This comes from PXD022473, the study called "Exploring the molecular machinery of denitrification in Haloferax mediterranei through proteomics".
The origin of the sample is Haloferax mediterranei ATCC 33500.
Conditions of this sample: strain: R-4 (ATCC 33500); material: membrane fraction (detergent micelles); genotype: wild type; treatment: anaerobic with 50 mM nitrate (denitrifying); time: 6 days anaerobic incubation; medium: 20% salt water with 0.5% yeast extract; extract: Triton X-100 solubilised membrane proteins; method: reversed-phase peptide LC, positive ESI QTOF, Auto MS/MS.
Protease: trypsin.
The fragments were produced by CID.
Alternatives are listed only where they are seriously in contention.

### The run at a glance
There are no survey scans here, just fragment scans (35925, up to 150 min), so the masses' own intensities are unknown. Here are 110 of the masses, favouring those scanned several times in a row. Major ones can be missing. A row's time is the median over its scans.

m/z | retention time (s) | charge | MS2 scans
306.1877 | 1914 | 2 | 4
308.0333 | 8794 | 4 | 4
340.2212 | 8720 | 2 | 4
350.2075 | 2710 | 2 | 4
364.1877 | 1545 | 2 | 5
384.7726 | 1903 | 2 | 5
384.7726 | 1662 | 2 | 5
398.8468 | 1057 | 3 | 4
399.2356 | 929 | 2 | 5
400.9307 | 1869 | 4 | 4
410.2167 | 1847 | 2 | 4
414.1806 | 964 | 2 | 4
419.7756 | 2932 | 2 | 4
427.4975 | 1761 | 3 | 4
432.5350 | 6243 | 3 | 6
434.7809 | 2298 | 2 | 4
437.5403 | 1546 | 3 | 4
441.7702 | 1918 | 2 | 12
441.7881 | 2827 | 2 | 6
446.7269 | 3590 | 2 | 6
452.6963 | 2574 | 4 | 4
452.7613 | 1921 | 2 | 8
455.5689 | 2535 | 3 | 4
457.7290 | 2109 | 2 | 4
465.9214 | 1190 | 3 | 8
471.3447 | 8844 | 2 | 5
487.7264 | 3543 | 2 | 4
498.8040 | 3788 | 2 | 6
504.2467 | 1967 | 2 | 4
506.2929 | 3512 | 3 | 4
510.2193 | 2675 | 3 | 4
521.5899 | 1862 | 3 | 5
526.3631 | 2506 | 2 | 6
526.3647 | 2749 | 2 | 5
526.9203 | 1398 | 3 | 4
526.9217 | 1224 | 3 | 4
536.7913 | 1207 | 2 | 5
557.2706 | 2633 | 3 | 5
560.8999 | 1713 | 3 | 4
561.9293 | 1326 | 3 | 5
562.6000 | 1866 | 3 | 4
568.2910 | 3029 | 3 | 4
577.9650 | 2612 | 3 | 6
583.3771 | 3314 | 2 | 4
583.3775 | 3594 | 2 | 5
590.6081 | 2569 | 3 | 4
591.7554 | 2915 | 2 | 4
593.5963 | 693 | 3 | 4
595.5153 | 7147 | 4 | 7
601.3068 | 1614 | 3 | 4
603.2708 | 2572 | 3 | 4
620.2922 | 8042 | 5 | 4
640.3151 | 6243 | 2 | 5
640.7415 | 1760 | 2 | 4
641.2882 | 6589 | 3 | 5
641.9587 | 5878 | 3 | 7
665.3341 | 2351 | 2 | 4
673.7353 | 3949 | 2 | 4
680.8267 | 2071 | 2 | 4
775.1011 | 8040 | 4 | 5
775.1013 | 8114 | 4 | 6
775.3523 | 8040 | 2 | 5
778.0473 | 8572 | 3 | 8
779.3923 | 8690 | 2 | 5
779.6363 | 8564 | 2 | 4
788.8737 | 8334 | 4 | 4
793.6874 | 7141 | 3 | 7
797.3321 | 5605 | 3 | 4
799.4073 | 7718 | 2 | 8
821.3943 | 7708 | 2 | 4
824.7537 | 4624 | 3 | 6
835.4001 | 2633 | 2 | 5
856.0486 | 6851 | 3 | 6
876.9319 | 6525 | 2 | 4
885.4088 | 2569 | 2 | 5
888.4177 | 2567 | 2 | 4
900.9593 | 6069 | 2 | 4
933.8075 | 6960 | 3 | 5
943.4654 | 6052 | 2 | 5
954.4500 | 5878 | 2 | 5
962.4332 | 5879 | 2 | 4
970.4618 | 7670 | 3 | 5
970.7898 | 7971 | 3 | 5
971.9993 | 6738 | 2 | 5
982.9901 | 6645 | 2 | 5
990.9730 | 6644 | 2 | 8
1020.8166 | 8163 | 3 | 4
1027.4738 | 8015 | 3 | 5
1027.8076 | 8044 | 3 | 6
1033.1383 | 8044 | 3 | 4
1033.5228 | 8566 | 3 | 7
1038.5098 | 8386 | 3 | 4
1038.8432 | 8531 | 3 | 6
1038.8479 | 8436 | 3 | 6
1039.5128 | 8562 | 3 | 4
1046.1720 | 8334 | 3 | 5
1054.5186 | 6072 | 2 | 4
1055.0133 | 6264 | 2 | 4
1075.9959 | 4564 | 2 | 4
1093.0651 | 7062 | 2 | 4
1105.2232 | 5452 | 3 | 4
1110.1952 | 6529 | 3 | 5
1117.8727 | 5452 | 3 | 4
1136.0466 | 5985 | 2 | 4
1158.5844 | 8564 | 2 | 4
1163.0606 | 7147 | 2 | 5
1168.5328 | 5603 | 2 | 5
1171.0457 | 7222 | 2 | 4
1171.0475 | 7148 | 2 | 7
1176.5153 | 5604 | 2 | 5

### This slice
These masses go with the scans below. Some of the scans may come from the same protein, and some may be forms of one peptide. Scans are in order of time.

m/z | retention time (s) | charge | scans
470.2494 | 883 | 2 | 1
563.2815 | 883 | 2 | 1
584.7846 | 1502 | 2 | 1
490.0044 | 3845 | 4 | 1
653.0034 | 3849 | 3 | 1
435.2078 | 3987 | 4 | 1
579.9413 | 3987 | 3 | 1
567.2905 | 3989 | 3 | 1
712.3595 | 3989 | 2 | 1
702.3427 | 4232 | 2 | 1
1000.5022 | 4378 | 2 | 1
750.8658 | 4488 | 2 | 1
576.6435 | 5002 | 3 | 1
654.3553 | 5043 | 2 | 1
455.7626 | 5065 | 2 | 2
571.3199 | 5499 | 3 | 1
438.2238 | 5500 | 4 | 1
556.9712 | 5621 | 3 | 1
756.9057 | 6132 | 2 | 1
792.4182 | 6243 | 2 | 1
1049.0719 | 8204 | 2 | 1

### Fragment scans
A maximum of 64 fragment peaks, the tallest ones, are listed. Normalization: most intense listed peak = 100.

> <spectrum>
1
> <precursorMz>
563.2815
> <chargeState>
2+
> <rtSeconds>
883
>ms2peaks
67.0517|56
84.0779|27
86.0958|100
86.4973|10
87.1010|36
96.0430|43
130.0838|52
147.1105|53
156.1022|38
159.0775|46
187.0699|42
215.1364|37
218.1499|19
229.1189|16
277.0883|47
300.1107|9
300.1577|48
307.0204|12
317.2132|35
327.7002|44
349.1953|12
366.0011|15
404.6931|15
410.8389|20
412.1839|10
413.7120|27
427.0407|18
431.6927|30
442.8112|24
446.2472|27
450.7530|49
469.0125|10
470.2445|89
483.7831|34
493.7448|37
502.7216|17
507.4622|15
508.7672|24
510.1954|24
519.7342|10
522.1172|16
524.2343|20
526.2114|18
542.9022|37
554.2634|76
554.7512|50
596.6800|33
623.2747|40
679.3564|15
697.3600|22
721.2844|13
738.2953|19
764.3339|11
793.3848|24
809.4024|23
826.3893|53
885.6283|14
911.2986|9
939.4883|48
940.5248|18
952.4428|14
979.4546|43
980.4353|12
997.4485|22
Interpreted peaks:
- 86.0958: Imm-L/I
- 470.2445: y8^2+
- 826.3893: y7
- 147.1105: y1
- 130.0838: y1-NH3
- 300.1577: b3
- 939.4883: y8
- 159.0775: a2
- 979.4546: b9
- 187.0699: b2
- 317.2132: y3
- 413.7120: y7^2+
- 510.1954: int(ENHE)
- 697.3600: y6
- 218.1499: y2
- 526.2114: b5-NH3
- 679.3564: y6-H2O
- 404.6931: y7-H2O^2+
Candidate peptides:
1) ADLENHEVAK (confidence 98%)
Source protein: ABC transporter substrate-binding protein (HFX_1687, I3R583)

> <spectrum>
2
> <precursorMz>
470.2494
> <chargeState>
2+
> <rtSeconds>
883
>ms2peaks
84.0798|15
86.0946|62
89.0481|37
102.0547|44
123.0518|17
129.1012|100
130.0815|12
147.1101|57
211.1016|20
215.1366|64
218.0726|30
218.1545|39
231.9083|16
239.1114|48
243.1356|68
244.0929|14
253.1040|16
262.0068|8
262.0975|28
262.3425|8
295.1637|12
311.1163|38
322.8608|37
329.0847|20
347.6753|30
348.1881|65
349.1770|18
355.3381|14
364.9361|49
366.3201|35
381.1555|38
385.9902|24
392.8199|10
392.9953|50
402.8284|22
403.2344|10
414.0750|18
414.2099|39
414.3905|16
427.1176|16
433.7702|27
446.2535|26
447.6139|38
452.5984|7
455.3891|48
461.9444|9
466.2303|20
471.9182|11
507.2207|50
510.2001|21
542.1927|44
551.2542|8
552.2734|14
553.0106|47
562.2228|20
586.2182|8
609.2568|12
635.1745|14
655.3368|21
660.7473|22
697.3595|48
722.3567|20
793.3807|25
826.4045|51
Relative to scan 1, the neutral mass is about 186.06 Da lighter. The peaks in common include scan 1's y1, y6 and y7. Moved by the same mass: scan 1's b9 to 793.3807 (b7 here).
Interpreted peaks:
- 129.1012: y1-H2O
- 243.1356: b2
- 215.1366: a2
- 86.0946: Imm-L/I
- 147.1101: y1
- 826.4045: y7
- 697.3595: y6
- 239.1114: b4-NH3^2+
- 102.0547: Imm-E
- 446.2535: y4
- 793.3807: b7
- 722.3567: b6
- 84.0798: Imm-K-NH3
Candidate peptides:
1) LENHEVAK (confidence 95%)
Source protein: ABC transporter substrate-binding protein (HFX_1687, I3R583)

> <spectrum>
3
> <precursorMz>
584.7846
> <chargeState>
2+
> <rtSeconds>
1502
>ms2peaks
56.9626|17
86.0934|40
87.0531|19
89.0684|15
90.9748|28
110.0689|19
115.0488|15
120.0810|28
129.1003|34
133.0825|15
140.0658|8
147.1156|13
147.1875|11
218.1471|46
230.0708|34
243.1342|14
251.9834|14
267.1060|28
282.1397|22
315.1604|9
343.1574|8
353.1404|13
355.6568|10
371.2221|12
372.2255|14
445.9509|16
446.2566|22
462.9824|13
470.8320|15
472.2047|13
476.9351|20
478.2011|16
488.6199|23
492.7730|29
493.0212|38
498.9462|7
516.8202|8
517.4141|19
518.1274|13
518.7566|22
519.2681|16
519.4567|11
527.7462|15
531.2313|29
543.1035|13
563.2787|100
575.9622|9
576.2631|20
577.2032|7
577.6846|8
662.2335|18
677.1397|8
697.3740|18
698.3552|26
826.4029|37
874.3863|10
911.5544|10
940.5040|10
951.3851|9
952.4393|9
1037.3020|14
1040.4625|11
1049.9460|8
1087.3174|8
Against scan 1, the neutral mass is about 43.01 Da heavier. The peaks in common include scan 1's y1, y2, y6 and y7. Moved by the same mass: that scan's b3 to 343.1574.
Interpreted peaks:
- 218.1471: y2
- 86.0934: Imm-L/I
- 826.4029: y7
- 129.1003: y1-H2O
- 446.2566: y4
- 518.7566: y9-H2O^2+
- 576.2631: prec-NH3^2+
- 110.0689: Imm-H
- 87.0531: a1
- 697.3740: y6
- 115.0488: b1
- 147.1156: y1
- 472.2047: b4
- 315.1604: a3
- 343.1574: b3
Candidate peptides:
1) [Carbamyl]-ADLENHEVAK (confidence 85%)
Source protein: ABC transporter substrate-binding protein (HFX_1687, I3R583)

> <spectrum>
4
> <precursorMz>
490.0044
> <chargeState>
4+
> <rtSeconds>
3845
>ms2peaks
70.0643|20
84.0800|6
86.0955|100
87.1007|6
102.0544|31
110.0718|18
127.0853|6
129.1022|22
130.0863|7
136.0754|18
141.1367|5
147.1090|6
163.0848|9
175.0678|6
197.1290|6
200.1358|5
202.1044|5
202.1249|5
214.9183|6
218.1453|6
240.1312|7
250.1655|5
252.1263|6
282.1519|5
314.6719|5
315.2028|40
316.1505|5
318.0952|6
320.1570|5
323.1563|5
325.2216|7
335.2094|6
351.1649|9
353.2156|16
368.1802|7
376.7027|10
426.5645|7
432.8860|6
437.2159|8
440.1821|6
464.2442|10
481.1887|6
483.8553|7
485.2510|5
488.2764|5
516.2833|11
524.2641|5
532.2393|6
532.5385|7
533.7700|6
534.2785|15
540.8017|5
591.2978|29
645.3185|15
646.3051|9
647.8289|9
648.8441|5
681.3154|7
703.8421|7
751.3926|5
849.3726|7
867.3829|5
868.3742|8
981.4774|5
Interpreted peaks:
- 86.0955: Imm-L/I
- 315.2028: y3
- 102.0544: a1
- 591.2978: y11^2+
- 129.1022: y1-H2O
- 70.0643: Imm-P
- 136.0754: Imm-Y
- 110.0718: Imm-H
- 353.2156: b3-H2O
- 645.3185: b5-H2O
- 516.2833: b4-H2O
- 646.3051: b5-NH3
- 647.8289: y12^2+
- 437.2159: b7-H2O^2+
- 703.8421: y13-NH3^2+
- 240.1312: b2-H2O
- 130.0863: y1-NH3
- 533.7700: y10^2+
- 84.0800: Imm-K-NH3
- 318.0952: int(DSD)
- 316.1505: int(LDS)
Candidate peptides:
1) EKLYELDSDIHLADPAK (confidence 90%)
Source protein: ABC transporter substrate-binding protein (HFX_1687, I3R583)

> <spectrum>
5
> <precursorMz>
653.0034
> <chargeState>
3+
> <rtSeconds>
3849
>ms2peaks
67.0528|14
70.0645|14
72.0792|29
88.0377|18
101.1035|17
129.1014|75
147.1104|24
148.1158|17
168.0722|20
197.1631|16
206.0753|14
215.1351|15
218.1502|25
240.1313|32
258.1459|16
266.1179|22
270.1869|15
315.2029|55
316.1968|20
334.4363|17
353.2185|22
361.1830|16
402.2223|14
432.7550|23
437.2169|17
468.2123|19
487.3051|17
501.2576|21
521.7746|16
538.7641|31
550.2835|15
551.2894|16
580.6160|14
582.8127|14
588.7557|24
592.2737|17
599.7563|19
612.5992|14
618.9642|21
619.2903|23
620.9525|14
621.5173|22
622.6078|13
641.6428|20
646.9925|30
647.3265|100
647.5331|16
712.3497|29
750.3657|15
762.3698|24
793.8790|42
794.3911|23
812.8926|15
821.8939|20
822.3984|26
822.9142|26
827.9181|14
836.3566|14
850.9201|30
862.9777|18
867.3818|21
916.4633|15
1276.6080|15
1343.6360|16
Interpreted peaks:
- 647.3265: prec-NH3^3+
- 129.1014: y1-H2O
- 315.2029: y3
- 793.8790: y14^2+
- 240.1313: b2-H2O
- 646.9925: prec-H2O^3+
- 712.3497: y13^2+
- 822.3984: b14^2+ M+1
- 218.1502: y2
- 147.1104: y1
- 432.7550: y8^2+
- 353.2185: b3-H2O
- 501.2576: y5
- 821.8939: b14^2+
- 88.0377: Imm-D
- 437.2169: b7-H2O^2+
- 1343.6360: b11
- 258.1459: b2
- 812.8926: b14-H2O^2+
- 70.0645: Imm-P
Candidate peptides:
1) EKLYELDSDIHLADPAK (confidence 99%)
Source protein: ABC transporter substrate-binding protein (HFX_1687, I3R583)

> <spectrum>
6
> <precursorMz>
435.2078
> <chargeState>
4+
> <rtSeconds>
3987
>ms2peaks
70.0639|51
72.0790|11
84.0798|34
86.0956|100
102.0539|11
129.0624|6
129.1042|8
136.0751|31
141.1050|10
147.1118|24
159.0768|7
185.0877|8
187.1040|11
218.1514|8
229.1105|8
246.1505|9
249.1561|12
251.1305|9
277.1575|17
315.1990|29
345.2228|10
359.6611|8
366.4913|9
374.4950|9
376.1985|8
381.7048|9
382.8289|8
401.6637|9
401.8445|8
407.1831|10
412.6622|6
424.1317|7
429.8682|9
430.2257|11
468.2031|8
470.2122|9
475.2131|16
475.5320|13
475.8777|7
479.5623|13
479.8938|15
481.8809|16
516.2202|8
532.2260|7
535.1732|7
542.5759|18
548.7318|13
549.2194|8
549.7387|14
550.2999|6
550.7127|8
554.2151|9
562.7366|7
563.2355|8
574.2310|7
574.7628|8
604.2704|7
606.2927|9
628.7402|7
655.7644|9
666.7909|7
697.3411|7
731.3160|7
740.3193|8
Relative to scan 5, the neutral mass is about 219.19 Da lighter. The peaks in common include that scan's y1, y2 and y3.
Interpreted peaks:
- 86.0956: Imm-L/I
- 70.0639: Imm-P
- 84.0798: Imm-K-NH3
- 136.0751: Imm-Y
- 315.1990: y3
- 147.1118: y1
- 277.1575: b2
- 249.1561: a2
- 430.2257: y4
- 102.0539: Imm-E
- 407.1831: y11^3+
- 218.1514: y2
- 563.2355: b9^2+ M+1
- 562.7366: b9^2+
- 731.3160: y13^2+
Candidate peptides:
1) LYELDSDIHLADPAK and a calcium ion in place of two protons (+37.947 Da), position not fixed by the fragments (confidence 90%)
Source protein: ABC transporter substrate-binding protein (HFX_1687, I3R583)

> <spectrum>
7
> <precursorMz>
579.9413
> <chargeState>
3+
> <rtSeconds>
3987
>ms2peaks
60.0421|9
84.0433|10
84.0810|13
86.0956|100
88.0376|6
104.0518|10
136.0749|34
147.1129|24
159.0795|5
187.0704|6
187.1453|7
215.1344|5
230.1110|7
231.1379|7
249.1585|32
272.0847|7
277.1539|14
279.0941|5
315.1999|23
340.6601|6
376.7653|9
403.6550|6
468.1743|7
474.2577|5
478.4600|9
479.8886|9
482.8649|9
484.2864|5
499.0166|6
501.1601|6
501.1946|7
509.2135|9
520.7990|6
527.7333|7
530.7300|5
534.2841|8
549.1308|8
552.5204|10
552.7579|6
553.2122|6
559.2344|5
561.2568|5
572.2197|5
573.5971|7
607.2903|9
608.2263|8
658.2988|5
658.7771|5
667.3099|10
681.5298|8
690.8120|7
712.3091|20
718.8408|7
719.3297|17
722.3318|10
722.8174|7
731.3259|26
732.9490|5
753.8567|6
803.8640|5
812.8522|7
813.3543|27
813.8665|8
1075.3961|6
Interpreted peaks:
- 86.0956: Imm-L/I
- 136.0749: Imm-Y
- 249.1585: a2
- 731.3259: y13^2+
- 147.1129: y1
- 315.1999: y3
- 712.3091: b12^2+
- 277.1539: b2
- 84.0810: Imm-K-NH3
- 722.3318: y13-H2O^2+
- 84.0433: Imm-E-H2O
- 812.8522: y14^2+
- 722.8174: y13-NH3^2+
- 552.7579: y10^2+
- 187.0704: int(AD)
- 88.0376: Imm-D
- 658.2988: y12-NH3^2+
- 803.8640: y14-H2O^2+
Candidate peptides:
1) LYELDSDIHLADPAK, carrying a calcium ion in place of two protons (+37.947 Da) at an undetermined site (confidence 25%)
Source protein: ABC transporter substrate-binding protein (HFX_1687, I3R583), if the peptide is right

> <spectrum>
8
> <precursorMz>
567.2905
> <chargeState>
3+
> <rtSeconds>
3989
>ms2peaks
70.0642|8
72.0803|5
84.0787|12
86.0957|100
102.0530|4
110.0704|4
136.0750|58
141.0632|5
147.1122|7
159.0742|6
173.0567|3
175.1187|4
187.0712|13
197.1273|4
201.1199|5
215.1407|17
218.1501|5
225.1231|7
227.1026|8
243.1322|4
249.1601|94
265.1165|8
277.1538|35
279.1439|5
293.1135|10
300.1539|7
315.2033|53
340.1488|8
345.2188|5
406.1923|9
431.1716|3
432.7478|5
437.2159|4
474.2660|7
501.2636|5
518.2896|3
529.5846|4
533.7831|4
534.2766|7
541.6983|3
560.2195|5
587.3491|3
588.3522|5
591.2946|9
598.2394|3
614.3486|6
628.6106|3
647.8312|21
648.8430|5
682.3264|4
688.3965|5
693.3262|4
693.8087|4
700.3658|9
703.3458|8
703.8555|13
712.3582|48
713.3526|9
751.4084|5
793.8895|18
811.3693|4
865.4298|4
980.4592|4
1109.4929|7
Compared with scan 6, this peptide measures about 37.95 Da lighter. The peaks in common include scan 6's b2, y1, y2 and y3.
Interpreted peaks:
- 86.0957: Imm-L/I
- 249.1601: a2
- 136.0750: Imm-Y
- 315.2033: y3
- 712.3582: y13^2+
- 277.1538: b2
- 647.8312: y12^2+
- 793.8895: y14^2+
- 703.8555: y13-NH3^2+
- 293.1135: int(YE)
- 406.1923: b3
- 591.2946: y11^2+
- 70.0642: Imm-P
- 703.3458: y13-H2O^2+
- 265.1165: int(YE-CO)
- 225.1231: int(EL-H2O)
- 147.1122: y1
- 614.3486: y6
- 432.7478: y8^2+
- 751.4084: y7
- 501.2636: y5
- 218.1501: y2
- 201.1199: y2-NH3
- 533.7831: y10^2+
- 243.1322: int(EL)
- 693.3262: b12^2+
- 110.0704: Imm-H
- 437.2159: int(HLAD)
Candidate peptides:
1) LYELDSDIHLADPAK (confidence 99%)
Source protein: ABC transporter substrate-binding protein (HFX_1687, I3R583)
Looks chimeric with: DALPEDQQLTLEVAR (3+), giving y1 175.1187, b2 187.0712, b3 300.1539, y4 474.2660, y5 587.3491, y6 688.3965

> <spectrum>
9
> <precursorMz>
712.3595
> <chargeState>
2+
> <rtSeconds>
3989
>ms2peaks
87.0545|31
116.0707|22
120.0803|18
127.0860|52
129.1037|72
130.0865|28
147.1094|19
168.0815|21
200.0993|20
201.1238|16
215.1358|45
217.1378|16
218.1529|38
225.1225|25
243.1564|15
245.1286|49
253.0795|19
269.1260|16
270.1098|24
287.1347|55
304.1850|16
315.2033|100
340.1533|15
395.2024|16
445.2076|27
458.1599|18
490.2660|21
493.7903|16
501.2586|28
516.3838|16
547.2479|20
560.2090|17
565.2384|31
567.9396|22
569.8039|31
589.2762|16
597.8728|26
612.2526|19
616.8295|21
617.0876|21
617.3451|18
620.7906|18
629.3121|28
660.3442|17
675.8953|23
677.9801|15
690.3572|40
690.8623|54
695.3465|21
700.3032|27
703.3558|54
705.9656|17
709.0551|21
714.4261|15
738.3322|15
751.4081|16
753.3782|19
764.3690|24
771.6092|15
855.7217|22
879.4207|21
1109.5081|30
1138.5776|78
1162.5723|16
Relative to scan 8, the neutral mass is about 276.15 Da lighter. The peaks in common include that scan's y2, y3, y5 and y7.
Interpreted peaks:
- 315.2033: y3
- 129.1037: y1-H2O
- 703.3558: prec-H2O^2+
- 215.1358: a2
- 218.1529: y2
- 1109.5081: b10
- 501.2586: y5
- 130.0865: y1-NH3
- 225.1225: b2-H2O
- 490.2660: y9^2+
- 560.2090: b5
- 201.1238: y2-NH3
- 751.4081: y7
- 340.1533: b3-H2O
Candidate peptides:
1) ELDSDIHLADPAK (confidence 98%)
Source protein: ABC transporter substrate-binding protein (HFX_1687, I3R583)

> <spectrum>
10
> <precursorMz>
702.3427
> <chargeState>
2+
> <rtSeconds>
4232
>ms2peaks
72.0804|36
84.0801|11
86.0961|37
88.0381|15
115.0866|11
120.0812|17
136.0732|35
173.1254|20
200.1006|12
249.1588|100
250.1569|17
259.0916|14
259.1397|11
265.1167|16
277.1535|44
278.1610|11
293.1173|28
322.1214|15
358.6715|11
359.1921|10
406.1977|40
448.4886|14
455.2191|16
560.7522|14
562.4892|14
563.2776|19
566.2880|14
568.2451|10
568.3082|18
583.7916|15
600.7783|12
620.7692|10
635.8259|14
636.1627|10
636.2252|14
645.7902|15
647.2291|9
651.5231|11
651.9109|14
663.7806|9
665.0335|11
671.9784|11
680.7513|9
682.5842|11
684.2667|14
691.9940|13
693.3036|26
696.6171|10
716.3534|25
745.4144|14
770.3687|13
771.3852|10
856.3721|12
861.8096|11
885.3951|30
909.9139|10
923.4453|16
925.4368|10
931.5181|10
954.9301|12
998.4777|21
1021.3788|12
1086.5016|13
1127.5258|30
Relative to scan 8, this peptide measures about 296.18 Da lighter. Shared peaks include that scan's b2 and b3. Moved by the same mass, divided by the ion's charge: scan 8's y7 to 455.2191 (y4 here), y14^2+ to 645.7902 (y11^2+ here).
Interpreted peaks:
- 249.1588: a2
- 277.1535: b2
- 406.1977: b3
- 86.0961: Imm-L/I
- 136.0732: Imm-Y
- 1127.5258: y10
- 885.3951: y8
- 998.4777: y9
- 568.3082: y5
- 455.2191: y4
- 645.7902: y11^2+
- 88.0381: Imm-D
- 635.8259: b11^2+
- 770.3687: y7
- 1086.5016: b9
- 259.1397: b2-H2O
Candidate peptides:
1) LYELDSDIHLAD (confidence 90%)
2) LYELDSDLHLAD (confidence 5%)
Mass alone cannot separate the I and L versions.
Source protein: ABC transporter substrate-binding protein (HFX_1687, I3R583)

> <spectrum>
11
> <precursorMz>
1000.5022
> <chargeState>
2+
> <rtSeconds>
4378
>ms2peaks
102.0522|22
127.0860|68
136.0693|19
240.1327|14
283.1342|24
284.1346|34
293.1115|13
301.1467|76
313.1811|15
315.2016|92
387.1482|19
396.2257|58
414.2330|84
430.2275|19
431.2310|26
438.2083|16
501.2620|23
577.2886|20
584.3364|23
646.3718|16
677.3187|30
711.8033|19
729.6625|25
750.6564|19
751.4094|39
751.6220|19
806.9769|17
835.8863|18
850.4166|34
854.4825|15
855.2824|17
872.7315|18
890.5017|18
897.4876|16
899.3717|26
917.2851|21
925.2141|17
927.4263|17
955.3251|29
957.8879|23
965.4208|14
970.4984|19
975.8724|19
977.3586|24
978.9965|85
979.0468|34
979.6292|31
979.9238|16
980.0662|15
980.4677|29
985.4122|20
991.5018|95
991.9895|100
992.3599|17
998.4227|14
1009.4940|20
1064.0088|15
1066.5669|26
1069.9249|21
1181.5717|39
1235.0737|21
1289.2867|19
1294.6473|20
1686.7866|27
Against scan 5, this peptide measures about 43.00 Da heavier. The peaks in common include that scan's y3 and y5. Moved by the same mass: scan 5's b2 to 301.1467.
Interpreted peaks:
- 991.9895: prec-NH3^2+
- 991.5018: prec-H2O^2+
- 315.2016: y3
- 414.2330: b3
- 301.1467: b2
- 396.2257: b3-H2O
- 1181.5717: y11
- 751.4094: y7
- 850.4166: y15^2+
- 1066.5669: y10
- 283.1342: b2-H2O
- 501.2620: y5
- 577.2886: b4
- 1294.6473: y12
- 430.2275: y4
- 927.4263: b16^2+
Candidate peptides:
1) EK[Carbamyl]LYELDSDIHLADPAK (confidence 90%)
Source protein: ABC transporter substrate-binding protein (HFX_1687, I3R583)

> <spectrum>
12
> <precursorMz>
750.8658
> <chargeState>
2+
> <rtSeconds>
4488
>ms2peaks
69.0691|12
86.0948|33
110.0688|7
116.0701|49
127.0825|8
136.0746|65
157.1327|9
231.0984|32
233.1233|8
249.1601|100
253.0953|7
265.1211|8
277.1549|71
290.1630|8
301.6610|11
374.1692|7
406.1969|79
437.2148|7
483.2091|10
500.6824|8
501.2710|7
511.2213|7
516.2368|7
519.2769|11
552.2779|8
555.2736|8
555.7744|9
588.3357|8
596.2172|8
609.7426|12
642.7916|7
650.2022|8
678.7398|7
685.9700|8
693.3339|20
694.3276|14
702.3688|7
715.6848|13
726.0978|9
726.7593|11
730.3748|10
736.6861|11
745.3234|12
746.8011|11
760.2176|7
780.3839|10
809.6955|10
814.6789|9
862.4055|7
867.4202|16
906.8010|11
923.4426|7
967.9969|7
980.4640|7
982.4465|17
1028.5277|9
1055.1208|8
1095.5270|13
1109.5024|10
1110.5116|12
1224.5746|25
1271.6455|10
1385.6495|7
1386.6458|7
Against scan 10, this peptide measures about 97.05 Da heavier. The peaks in common include that scan's b2 and b3. Moved by the same mass: that scan's y4 to 552.2779 (y5 here), y7 to 867.4202 (y8 here), y8 to 982.4465 (y9 here), y9 to 1095.5270 (y10 here), y10 to 1224.5746 (y11 here).
Interpreted peaks:
- 249.1601: a2
- 406.1969: b3
- 277.1549: b2
- 136.0746: Imm-Y
- 116.0701: y1
- 86.0948: Imm-L/I
- 231.0984: y2
- 1224.5746: y11
- 693.3339: b12^2+
- 982.4465: y9
- 867.4202: y8
- 694.3276: y12^2+
- 1095.5270: y10
- 519.2769: b4
- 780.3839: y7
- 552.2779: y5
- 501.2710: b4-H2O
- 1386.6458: b12 M+1
- 110.0688: Imm-H
- 437.2148: int(HLAD)
- 1385.6495: b12
Candidate peptides:
1) LYELDSDIHLADP (confidence 90%)
2) LYELDSDLHLADP (confidence 5%)
Mass alone cannot separate the I and L versions.
Source protein: ABC transporter substrate-binding protein (HFX_1687, I3R583)

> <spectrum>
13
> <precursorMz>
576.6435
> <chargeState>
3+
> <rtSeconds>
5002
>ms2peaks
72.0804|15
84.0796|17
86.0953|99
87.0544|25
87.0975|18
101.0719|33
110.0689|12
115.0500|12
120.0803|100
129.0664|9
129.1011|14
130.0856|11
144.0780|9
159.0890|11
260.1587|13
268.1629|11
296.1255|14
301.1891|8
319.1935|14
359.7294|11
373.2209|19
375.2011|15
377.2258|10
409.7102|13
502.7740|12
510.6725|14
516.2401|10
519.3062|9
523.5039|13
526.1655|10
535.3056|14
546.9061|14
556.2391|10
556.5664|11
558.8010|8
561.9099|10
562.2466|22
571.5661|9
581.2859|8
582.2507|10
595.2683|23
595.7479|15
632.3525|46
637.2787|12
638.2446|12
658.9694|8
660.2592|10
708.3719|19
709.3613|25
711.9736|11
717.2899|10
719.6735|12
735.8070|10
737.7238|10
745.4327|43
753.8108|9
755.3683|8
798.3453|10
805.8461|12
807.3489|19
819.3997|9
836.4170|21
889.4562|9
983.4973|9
Interpreted peaks:
- 120.0803: Imm-F
- 86.0953: Imm-L/I
- 632.3525: b6
- 745.4327: b7
- 101.0719: Imm-Q
- 87.0544: Imm-N
- 595.2683: y5
- 836.4170: y7
- 708.3719: y6
- 373.2209: b7^2+
- 87.0975: Imm-L/I M+1
- 84.0796: Imm-K-NH3
- 375.2011: int(NLF)
- 319.1935: y3
- 129.1011: y1-H2O
- 409.7102: y7-H2O^2+
- 110.0689: Imm-H
- 268.1629: int(GPL)
- 130.0856: y1-NH3
- 983.4973: y8
- 819.3997: y7-NH3
- 301.1891: y3-H2O
Candidate peptides:
1) HGPLLNLFQIEM[Oxidation]TAK (confidence 90%)
Source protein: ABC transporter substrate-binding protein (HFX_1687, I3R583)

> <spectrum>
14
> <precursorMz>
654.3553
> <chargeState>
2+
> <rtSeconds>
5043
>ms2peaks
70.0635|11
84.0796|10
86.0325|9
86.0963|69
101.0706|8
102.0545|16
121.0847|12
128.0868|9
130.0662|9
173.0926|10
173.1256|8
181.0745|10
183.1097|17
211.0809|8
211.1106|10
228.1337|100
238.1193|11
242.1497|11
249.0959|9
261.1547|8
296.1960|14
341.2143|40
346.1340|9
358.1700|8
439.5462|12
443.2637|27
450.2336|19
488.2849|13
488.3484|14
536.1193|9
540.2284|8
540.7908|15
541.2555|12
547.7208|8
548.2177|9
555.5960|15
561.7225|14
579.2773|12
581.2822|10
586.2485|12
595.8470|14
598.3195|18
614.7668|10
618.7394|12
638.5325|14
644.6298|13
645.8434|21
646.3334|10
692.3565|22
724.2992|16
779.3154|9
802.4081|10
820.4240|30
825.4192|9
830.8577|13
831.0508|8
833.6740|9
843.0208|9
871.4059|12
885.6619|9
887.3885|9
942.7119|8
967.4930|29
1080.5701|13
Interpreted peaks:
- 228.1337: b2
- 86.0963: Imm-L/I
- 341.2143: b3
- 820.4240: y7
- 967.4930: y8
- 692.3565: y6
- 645.8434: prec-NH3^2+
- 450.2336: y4
- 102.0545: Imm-E
- 540.7908: y9^2+
- 1080.5701: y9
- 488.2849: b4
- 579.2773: y5
- 242.1497: int(QI)
- 84.0796: Imm-K-NH3
- 211.1106: b2-NH3
- 173.0926: int(TA)
- 802.4081: y7-H2O
- 101.0706: Imm-Q
Candidate peptides:
1) LNLFQIEMTAK (confidence 99%)
Source protein: ABC transporter substrate-binding protein (HFX_1687, I3R583)

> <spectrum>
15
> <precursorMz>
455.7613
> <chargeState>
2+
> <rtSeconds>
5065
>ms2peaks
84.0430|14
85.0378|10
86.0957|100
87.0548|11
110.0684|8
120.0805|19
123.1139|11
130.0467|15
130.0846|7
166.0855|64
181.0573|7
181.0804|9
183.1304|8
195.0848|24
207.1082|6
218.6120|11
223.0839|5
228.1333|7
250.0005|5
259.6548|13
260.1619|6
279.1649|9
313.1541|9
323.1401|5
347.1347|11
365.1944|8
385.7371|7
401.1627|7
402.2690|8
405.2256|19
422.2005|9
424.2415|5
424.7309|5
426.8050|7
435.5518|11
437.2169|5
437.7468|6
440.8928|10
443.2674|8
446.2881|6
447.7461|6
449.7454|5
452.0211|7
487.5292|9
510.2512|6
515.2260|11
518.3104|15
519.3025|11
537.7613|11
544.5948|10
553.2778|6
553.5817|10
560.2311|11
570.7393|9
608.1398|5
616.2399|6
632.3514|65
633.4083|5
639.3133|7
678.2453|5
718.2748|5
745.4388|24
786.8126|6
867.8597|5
Interpreted peaks:
- 86.0957: Imm-L/I
- 632.3514: b6
- 166.0855: y1
- 745.4388: b7
- 195.0848: b2
- 120.0805: Imm-F
- 405.2256: b4
- 518.3104: b5
- 259.6548: b5^2+
- 87.0548: Imm-N
- 279.1649: y2
- 110.0684: Imm-H
- 228.1333: int(LN)
Candidate peptides:
1) HGPLLNLF (confidence 95%)
Source protein: ABC transporter substrate-binding protein (HFX_1687, I3R583)

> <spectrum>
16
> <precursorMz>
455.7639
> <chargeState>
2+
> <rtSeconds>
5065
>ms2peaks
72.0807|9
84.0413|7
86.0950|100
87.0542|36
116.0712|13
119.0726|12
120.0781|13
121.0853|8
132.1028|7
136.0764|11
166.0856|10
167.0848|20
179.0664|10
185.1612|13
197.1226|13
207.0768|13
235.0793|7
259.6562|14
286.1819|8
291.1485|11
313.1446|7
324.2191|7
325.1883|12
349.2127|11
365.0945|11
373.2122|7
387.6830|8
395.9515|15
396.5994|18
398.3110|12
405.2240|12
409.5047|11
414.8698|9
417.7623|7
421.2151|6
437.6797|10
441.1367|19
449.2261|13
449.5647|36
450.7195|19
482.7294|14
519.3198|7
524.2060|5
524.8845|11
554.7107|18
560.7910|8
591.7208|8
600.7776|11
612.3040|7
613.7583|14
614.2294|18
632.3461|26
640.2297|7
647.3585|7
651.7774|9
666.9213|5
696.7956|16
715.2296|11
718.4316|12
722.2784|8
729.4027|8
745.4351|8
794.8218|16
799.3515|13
Interpreted peaks:
- 86.0950: Imm-L/I
- 87.0542: Imm-N
- 632.3461: b6
- 259.6562: b5^2+
- 120.0781: Imm-F
- 405.2240: b4
- 166.0856: y1
- 745.4351: b7
Candidate peptides:
1) HGPLLNLF (confidence 45%)
Source protein: ABC transporter substrate-binding protein (HFX_1687, I3R583), if the peptide is right

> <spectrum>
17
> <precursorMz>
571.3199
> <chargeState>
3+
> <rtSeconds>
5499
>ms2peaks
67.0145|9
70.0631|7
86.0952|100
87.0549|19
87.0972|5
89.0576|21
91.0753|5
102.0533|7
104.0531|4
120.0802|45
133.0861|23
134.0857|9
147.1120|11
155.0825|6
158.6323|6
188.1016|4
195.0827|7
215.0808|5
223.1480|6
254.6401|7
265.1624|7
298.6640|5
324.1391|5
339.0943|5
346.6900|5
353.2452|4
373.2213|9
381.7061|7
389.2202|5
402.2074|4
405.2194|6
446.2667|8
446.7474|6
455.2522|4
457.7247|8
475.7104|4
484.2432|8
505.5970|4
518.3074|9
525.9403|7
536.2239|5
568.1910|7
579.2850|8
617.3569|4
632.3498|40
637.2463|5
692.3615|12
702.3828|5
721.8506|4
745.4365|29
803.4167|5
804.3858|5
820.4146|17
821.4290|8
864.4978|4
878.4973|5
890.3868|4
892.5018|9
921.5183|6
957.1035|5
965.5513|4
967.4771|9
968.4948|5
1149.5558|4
Relative to scan 13, this peptide measures about 15.97 Da lighter. Recurring here: scan 13's b6, b7 and b7^2+. Shifted by that mass: that scan's y5 to 579.2850.
Interpreted peaks:
- 86.0952: Imm-L/I
- 120.0802: Imm-F
- 632.3498: b6
- 745.4365: b7
- 87.0549: Imm-N
- 820.4146: y7
- 692.3615: y6
- 147.1120: y1
- 967.4771: y8
- 373.2213: b7^2+
- 518.3074: b5
- 892.5018: b8
- 579.2850: y5
- 484.2432: y8^2+
- 102.0533: Imm-E
- 70.0631: Imm-P
- 405.2194: b4
- 155.0825: int(GP)
- 446.7474: b8^2+
- 87.0972: Imm-L/I M+1
- 346.6900: y6^2+
- 389.2202: int(LFQ)
- 702.3828: y12-NH3^2+
- 104.0531: Imm-M
- 402.2074: y7-NH3^2+
Candidate peptides:
1) HGPLLNLFQIEMTAK (confidence 90%)
Source protein: ABC transporter substrate-binding protein (HFX_1687, I3R583)

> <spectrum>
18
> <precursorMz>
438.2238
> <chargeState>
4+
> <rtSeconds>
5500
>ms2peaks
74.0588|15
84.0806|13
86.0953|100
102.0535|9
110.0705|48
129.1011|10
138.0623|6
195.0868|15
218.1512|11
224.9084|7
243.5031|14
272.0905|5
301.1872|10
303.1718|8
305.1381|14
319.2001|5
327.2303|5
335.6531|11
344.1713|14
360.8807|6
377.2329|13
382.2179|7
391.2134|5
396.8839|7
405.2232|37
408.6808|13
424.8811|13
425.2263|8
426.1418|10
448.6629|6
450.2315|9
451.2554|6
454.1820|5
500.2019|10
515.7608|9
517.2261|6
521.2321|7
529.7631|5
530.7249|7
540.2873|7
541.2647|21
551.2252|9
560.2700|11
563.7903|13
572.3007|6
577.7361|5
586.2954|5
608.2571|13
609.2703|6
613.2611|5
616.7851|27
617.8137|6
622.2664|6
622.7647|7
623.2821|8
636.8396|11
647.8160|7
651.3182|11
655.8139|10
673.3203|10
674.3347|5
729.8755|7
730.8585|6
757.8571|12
Interpreted peaks: no assignments
Candidate peptides: not identified

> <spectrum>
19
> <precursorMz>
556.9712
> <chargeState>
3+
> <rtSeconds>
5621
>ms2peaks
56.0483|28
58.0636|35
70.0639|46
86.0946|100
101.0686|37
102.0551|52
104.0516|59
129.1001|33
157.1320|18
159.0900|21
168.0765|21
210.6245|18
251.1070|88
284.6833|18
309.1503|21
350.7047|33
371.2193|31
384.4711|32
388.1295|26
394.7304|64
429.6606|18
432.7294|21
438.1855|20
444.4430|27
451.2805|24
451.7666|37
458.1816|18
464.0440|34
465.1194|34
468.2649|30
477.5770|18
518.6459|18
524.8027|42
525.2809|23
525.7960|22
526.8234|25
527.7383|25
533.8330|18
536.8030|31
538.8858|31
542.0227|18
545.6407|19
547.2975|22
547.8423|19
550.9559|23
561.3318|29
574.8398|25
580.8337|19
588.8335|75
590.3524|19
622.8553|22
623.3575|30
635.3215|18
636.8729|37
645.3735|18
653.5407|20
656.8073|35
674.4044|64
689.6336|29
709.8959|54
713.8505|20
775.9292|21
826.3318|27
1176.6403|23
Interpreted peaks:
- 86.0946: Imm-L/I
- 251.1070: y2
- 588.8335: b10^2+
- 394.7304: b7^2+
- 674.4044: b6
- 104.0516: Imm-M
- 709.8959: b12^2+
- 102.0551: y1-H2O
- 70.0639: Imm-P
- 524.8027: b9^2+
- 636.8729: b11-NH3^2+
- 561.3318: b5
- 451.2805: b8^2+
- 1176.6403: b10
- 550.9559: prec-H2O^3+
- 645.3735: b11^2+
Candidate peptides:
1) RHGPLLNLFQIEMT (confidence 99%)
Source protein: ABC transporter substrate-binding protein (HFX_1687, I3R583)

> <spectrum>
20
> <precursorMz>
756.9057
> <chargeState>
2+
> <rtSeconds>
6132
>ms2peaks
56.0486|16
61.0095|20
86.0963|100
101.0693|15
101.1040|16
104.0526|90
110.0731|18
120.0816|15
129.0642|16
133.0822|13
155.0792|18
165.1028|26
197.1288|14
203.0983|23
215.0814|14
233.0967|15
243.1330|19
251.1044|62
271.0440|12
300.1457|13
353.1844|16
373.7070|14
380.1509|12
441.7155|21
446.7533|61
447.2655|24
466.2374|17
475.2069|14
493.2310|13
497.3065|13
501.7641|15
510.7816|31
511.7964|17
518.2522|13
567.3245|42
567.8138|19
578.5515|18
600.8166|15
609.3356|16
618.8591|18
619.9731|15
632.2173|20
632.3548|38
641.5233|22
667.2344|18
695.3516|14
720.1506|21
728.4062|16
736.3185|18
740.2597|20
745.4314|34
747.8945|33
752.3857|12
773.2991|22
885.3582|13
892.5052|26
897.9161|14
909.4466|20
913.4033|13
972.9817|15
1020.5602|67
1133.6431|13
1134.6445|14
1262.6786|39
Relative to scan 19, the neutral mass is about 156.09 Da lighter. Shared peaks include scan 19's y2. Moved by the same mass, divided by the ion's charge: scan 19's b9^2+ to 446.7533 (b8^2+ here), b10 to 1020.5602 (b9 here), b10^2+ to 510.7816 (b9^2+ here), b11^2+ to 567.3245 (b10^2+ here).
Interpreted peaks:
- 86.0963: Imm-L/I
- 104.0526: Imm-M
- 1020.5602: b9
- 251.1044: y2
- 446.7533: b8^2+
- 567.3245: b10^2+
- 1262.6786: b11
- 632.3548: b6
- 745.4314: b7
- 747.8945: prec-H2O^2+
- 510.7816: b9^2+
- 892.5052: b8
- 243.1330: int(IE)
- 155.0792: int(GP)
- 110.0731: Imm-H
- 728.4062: b7-NH3
- 101.0693: Imm-Q
- 233.0967: y2-H2O
- 120.0816: Imm-F
- 1134.6445: b10 M+1
- 1133.6431: b10
- 493.2310: y4
- 380.1509: y3
Candidate peptides:
1) HGPLLNLFQIEMT (confidence 90%)
Source protein: ABC transporter substrate-binding protein (HFX_1687, I3R583)

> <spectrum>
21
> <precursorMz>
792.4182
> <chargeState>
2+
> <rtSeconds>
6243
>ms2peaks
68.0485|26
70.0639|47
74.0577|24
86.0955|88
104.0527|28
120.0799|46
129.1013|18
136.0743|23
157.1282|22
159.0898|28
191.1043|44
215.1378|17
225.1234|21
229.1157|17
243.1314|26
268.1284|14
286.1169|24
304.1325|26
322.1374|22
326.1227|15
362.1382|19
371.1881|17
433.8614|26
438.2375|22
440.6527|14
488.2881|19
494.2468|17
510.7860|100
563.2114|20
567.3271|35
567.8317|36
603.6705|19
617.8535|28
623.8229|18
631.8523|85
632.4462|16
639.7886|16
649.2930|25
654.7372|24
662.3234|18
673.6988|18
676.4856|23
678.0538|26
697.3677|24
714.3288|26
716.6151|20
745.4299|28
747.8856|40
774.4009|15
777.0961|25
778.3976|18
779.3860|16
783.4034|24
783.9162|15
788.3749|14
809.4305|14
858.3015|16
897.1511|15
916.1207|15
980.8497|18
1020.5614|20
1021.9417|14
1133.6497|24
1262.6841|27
Against scan 20, the neutral mass is about 71.02 Da heavier. The peaks in common include that scan's b7, b9, b9^2+, b10, b10^2+ and b11. Moved by the same mass: scan 20's y2 to 322.1374 (y3 here).
Interpreted peaks:
- 510.7860: b9^2+
- 86.0955: Imm-L/I
- 631.8523: b11^2+
- 70.0639: Imm-P
- 120.0799: Imm-F
- 191.1043: y2
- 747.8856: b13^2+
- 567.8317: b10^2+ M+1
- 567.3271: b10^2+
- 745.4299: b7
- 104.0527: Imm-M
- 1262.6841: b11
- 243.1314: int(IE)
- 304.1325: y3-H2O
- 1133.6497: b10
- 783.4034: prec-H2O^2+
- 697.3677: b12^2+
- 438.2375: b8-NH3^2+
- 322.1374: y3
- 225.1234: int(IE-H2O)
- 1020.5614: b9
- 362.1382: int(EMT)
- 488.2881: int(LNLF)
- 215.1378: int(IE-CO)
- 783.9162: prec-NH3^2+
Candidate peptides:
1) HGPLLNLFQIEMTA (confidence 70%)
Source protein: ABC transporter substrate-binding protein (HFX_1687, I3R583), if the peptide is right

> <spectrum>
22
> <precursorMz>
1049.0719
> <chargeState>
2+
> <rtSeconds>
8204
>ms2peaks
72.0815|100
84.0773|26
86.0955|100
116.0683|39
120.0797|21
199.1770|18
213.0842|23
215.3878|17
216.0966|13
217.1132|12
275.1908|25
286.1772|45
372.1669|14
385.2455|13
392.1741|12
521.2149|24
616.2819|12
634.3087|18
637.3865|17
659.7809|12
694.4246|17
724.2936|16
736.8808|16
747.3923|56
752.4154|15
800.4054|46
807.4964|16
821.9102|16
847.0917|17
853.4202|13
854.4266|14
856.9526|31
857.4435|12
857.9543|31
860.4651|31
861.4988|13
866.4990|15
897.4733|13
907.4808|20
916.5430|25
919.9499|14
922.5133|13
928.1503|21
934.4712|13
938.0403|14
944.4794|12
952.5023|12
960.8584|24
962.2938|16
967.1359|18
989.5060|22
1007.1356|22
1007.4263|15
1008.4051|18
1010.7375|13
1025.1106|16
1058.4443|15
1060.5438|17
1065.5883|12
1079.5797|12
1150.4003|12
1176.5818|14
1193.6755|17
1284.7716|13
Interpreted peaks:
- 86.0955: Imm-L/I
- 72.0815: Imm-V
- 747.3923: b6
- 286.1772: y3
- 116.0683: y1
- 860.4651: b7
- 521.2149: b4
- 989.5060: b8
- 634.3087: b5
- 637.3865: int(PDVLLV)
- 1060.5438: b9
- 807.4964: y8-H2O
- 385.2455: y4
- 616.2819: b5-H2O
- 392.1741: b3
Candidate peptides:
1) LDYEILLEADPDVLLVLGP (confidence 99%)
Source protein: ABC transporter substrate-binding protein (HFX_1687, I3R583)

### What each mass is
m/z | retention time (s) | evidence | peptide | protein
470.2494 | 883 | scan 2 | LENHEVAK | ABC transporter substrate-binding protein (I3R583)
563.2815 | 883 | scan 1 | ADLENHEVAK | ABC transporter substrate-binding protein (I3R583)
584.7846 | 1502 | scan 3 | [Carbamyl]-ADLENHEVAK | ABC transporter substrate-binding protein (I3R583)
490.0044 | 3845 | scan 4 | EKLYELDSDIHLADPAK | ABC transporter substrate-binding protein (I3R583)
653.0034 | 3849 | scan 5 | EKLYELDSDIHLADPAK | ABC transporter substrate-binding protein (I3R583)
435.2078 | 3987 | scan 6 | LYELDSDIHLADPAK + a calcium ion in place of two protons (+37.947 Da) (site open) | ABC transporter substrate-binding protein (I3R583)
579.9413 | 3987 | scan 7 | LYELDSDIHLADPAK, carrying a calcium ion in place of two protons (+37.947 Da) at an undetermined site (only a guess) | ABC transporter substrate-binding protein (I3R583), if the peptide is right
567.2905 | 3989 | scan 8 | LYELDSDIHLADPAK | ABC transporter substrate-binding protein (I3R583)
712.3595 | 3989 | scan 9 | ELDSDIHLADPAK | ABC transporter substrate-binding protein (I3R583)
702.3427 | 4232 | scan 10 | LYELDSDIHLAD | ABC transporter substrate-binding protein (I3R583)
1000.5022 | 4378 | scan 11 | EK[Carbamyl]LYELDSDIHLADPAK | ABC transporter substrate-binding protein (I3R583)
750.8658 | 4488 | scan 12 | LYELDSDIHLADP | ABC transporter substrate-binding protein (I3R583)
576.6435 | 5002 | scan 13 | HGPLLNLFQIEM[Oxidation]TAK | ABC transporter substrate-binding protein (I3R583)
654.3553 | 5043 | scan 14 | LNLFQIEMTAK | ABC transporter substrate-binding protein (I3R583)
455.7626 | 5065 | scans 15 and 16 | HGPLLNLF | ABC transporter substrate-binding protein (I3R583)
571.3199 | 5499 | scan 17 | HGPLLNLFQIEMTAK | ABC transporter substrate-binding protein (I3R583)
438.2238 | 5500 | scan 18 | unlabelled | -
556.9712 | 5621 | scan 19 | RHGPLLNLFQIEMT | ABC transporter substrate-binding protein (I3R583)
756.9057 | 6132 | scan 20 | HGPLLNLFQIEMT | ABC transporter substrate-binding protein (I3R583)
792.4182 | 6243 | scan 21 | HGPLLNLFQIEMTA (uncertain) | ABC transporter substrate-binding protein (I3R583), if the peptide is right
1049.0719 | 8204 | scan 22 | LDYEILLEADPDVLLVLGP | ABC transporter substrate-binding protein (I3R583)

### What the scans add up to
- Scans 1, 2, 3, 4, 5, 6, 8, 9, 10, 11, 12, 13, 14, 15, 17, 19, 20 and 22: 13 peptides of ABC transporter substrate-binding protein (HFX_1687, I3R583). These scans cover residues 130-146, 290-308, 320-329 and 346-361 of its 404 residues. Scans 7, 16 and 21 may belong here too.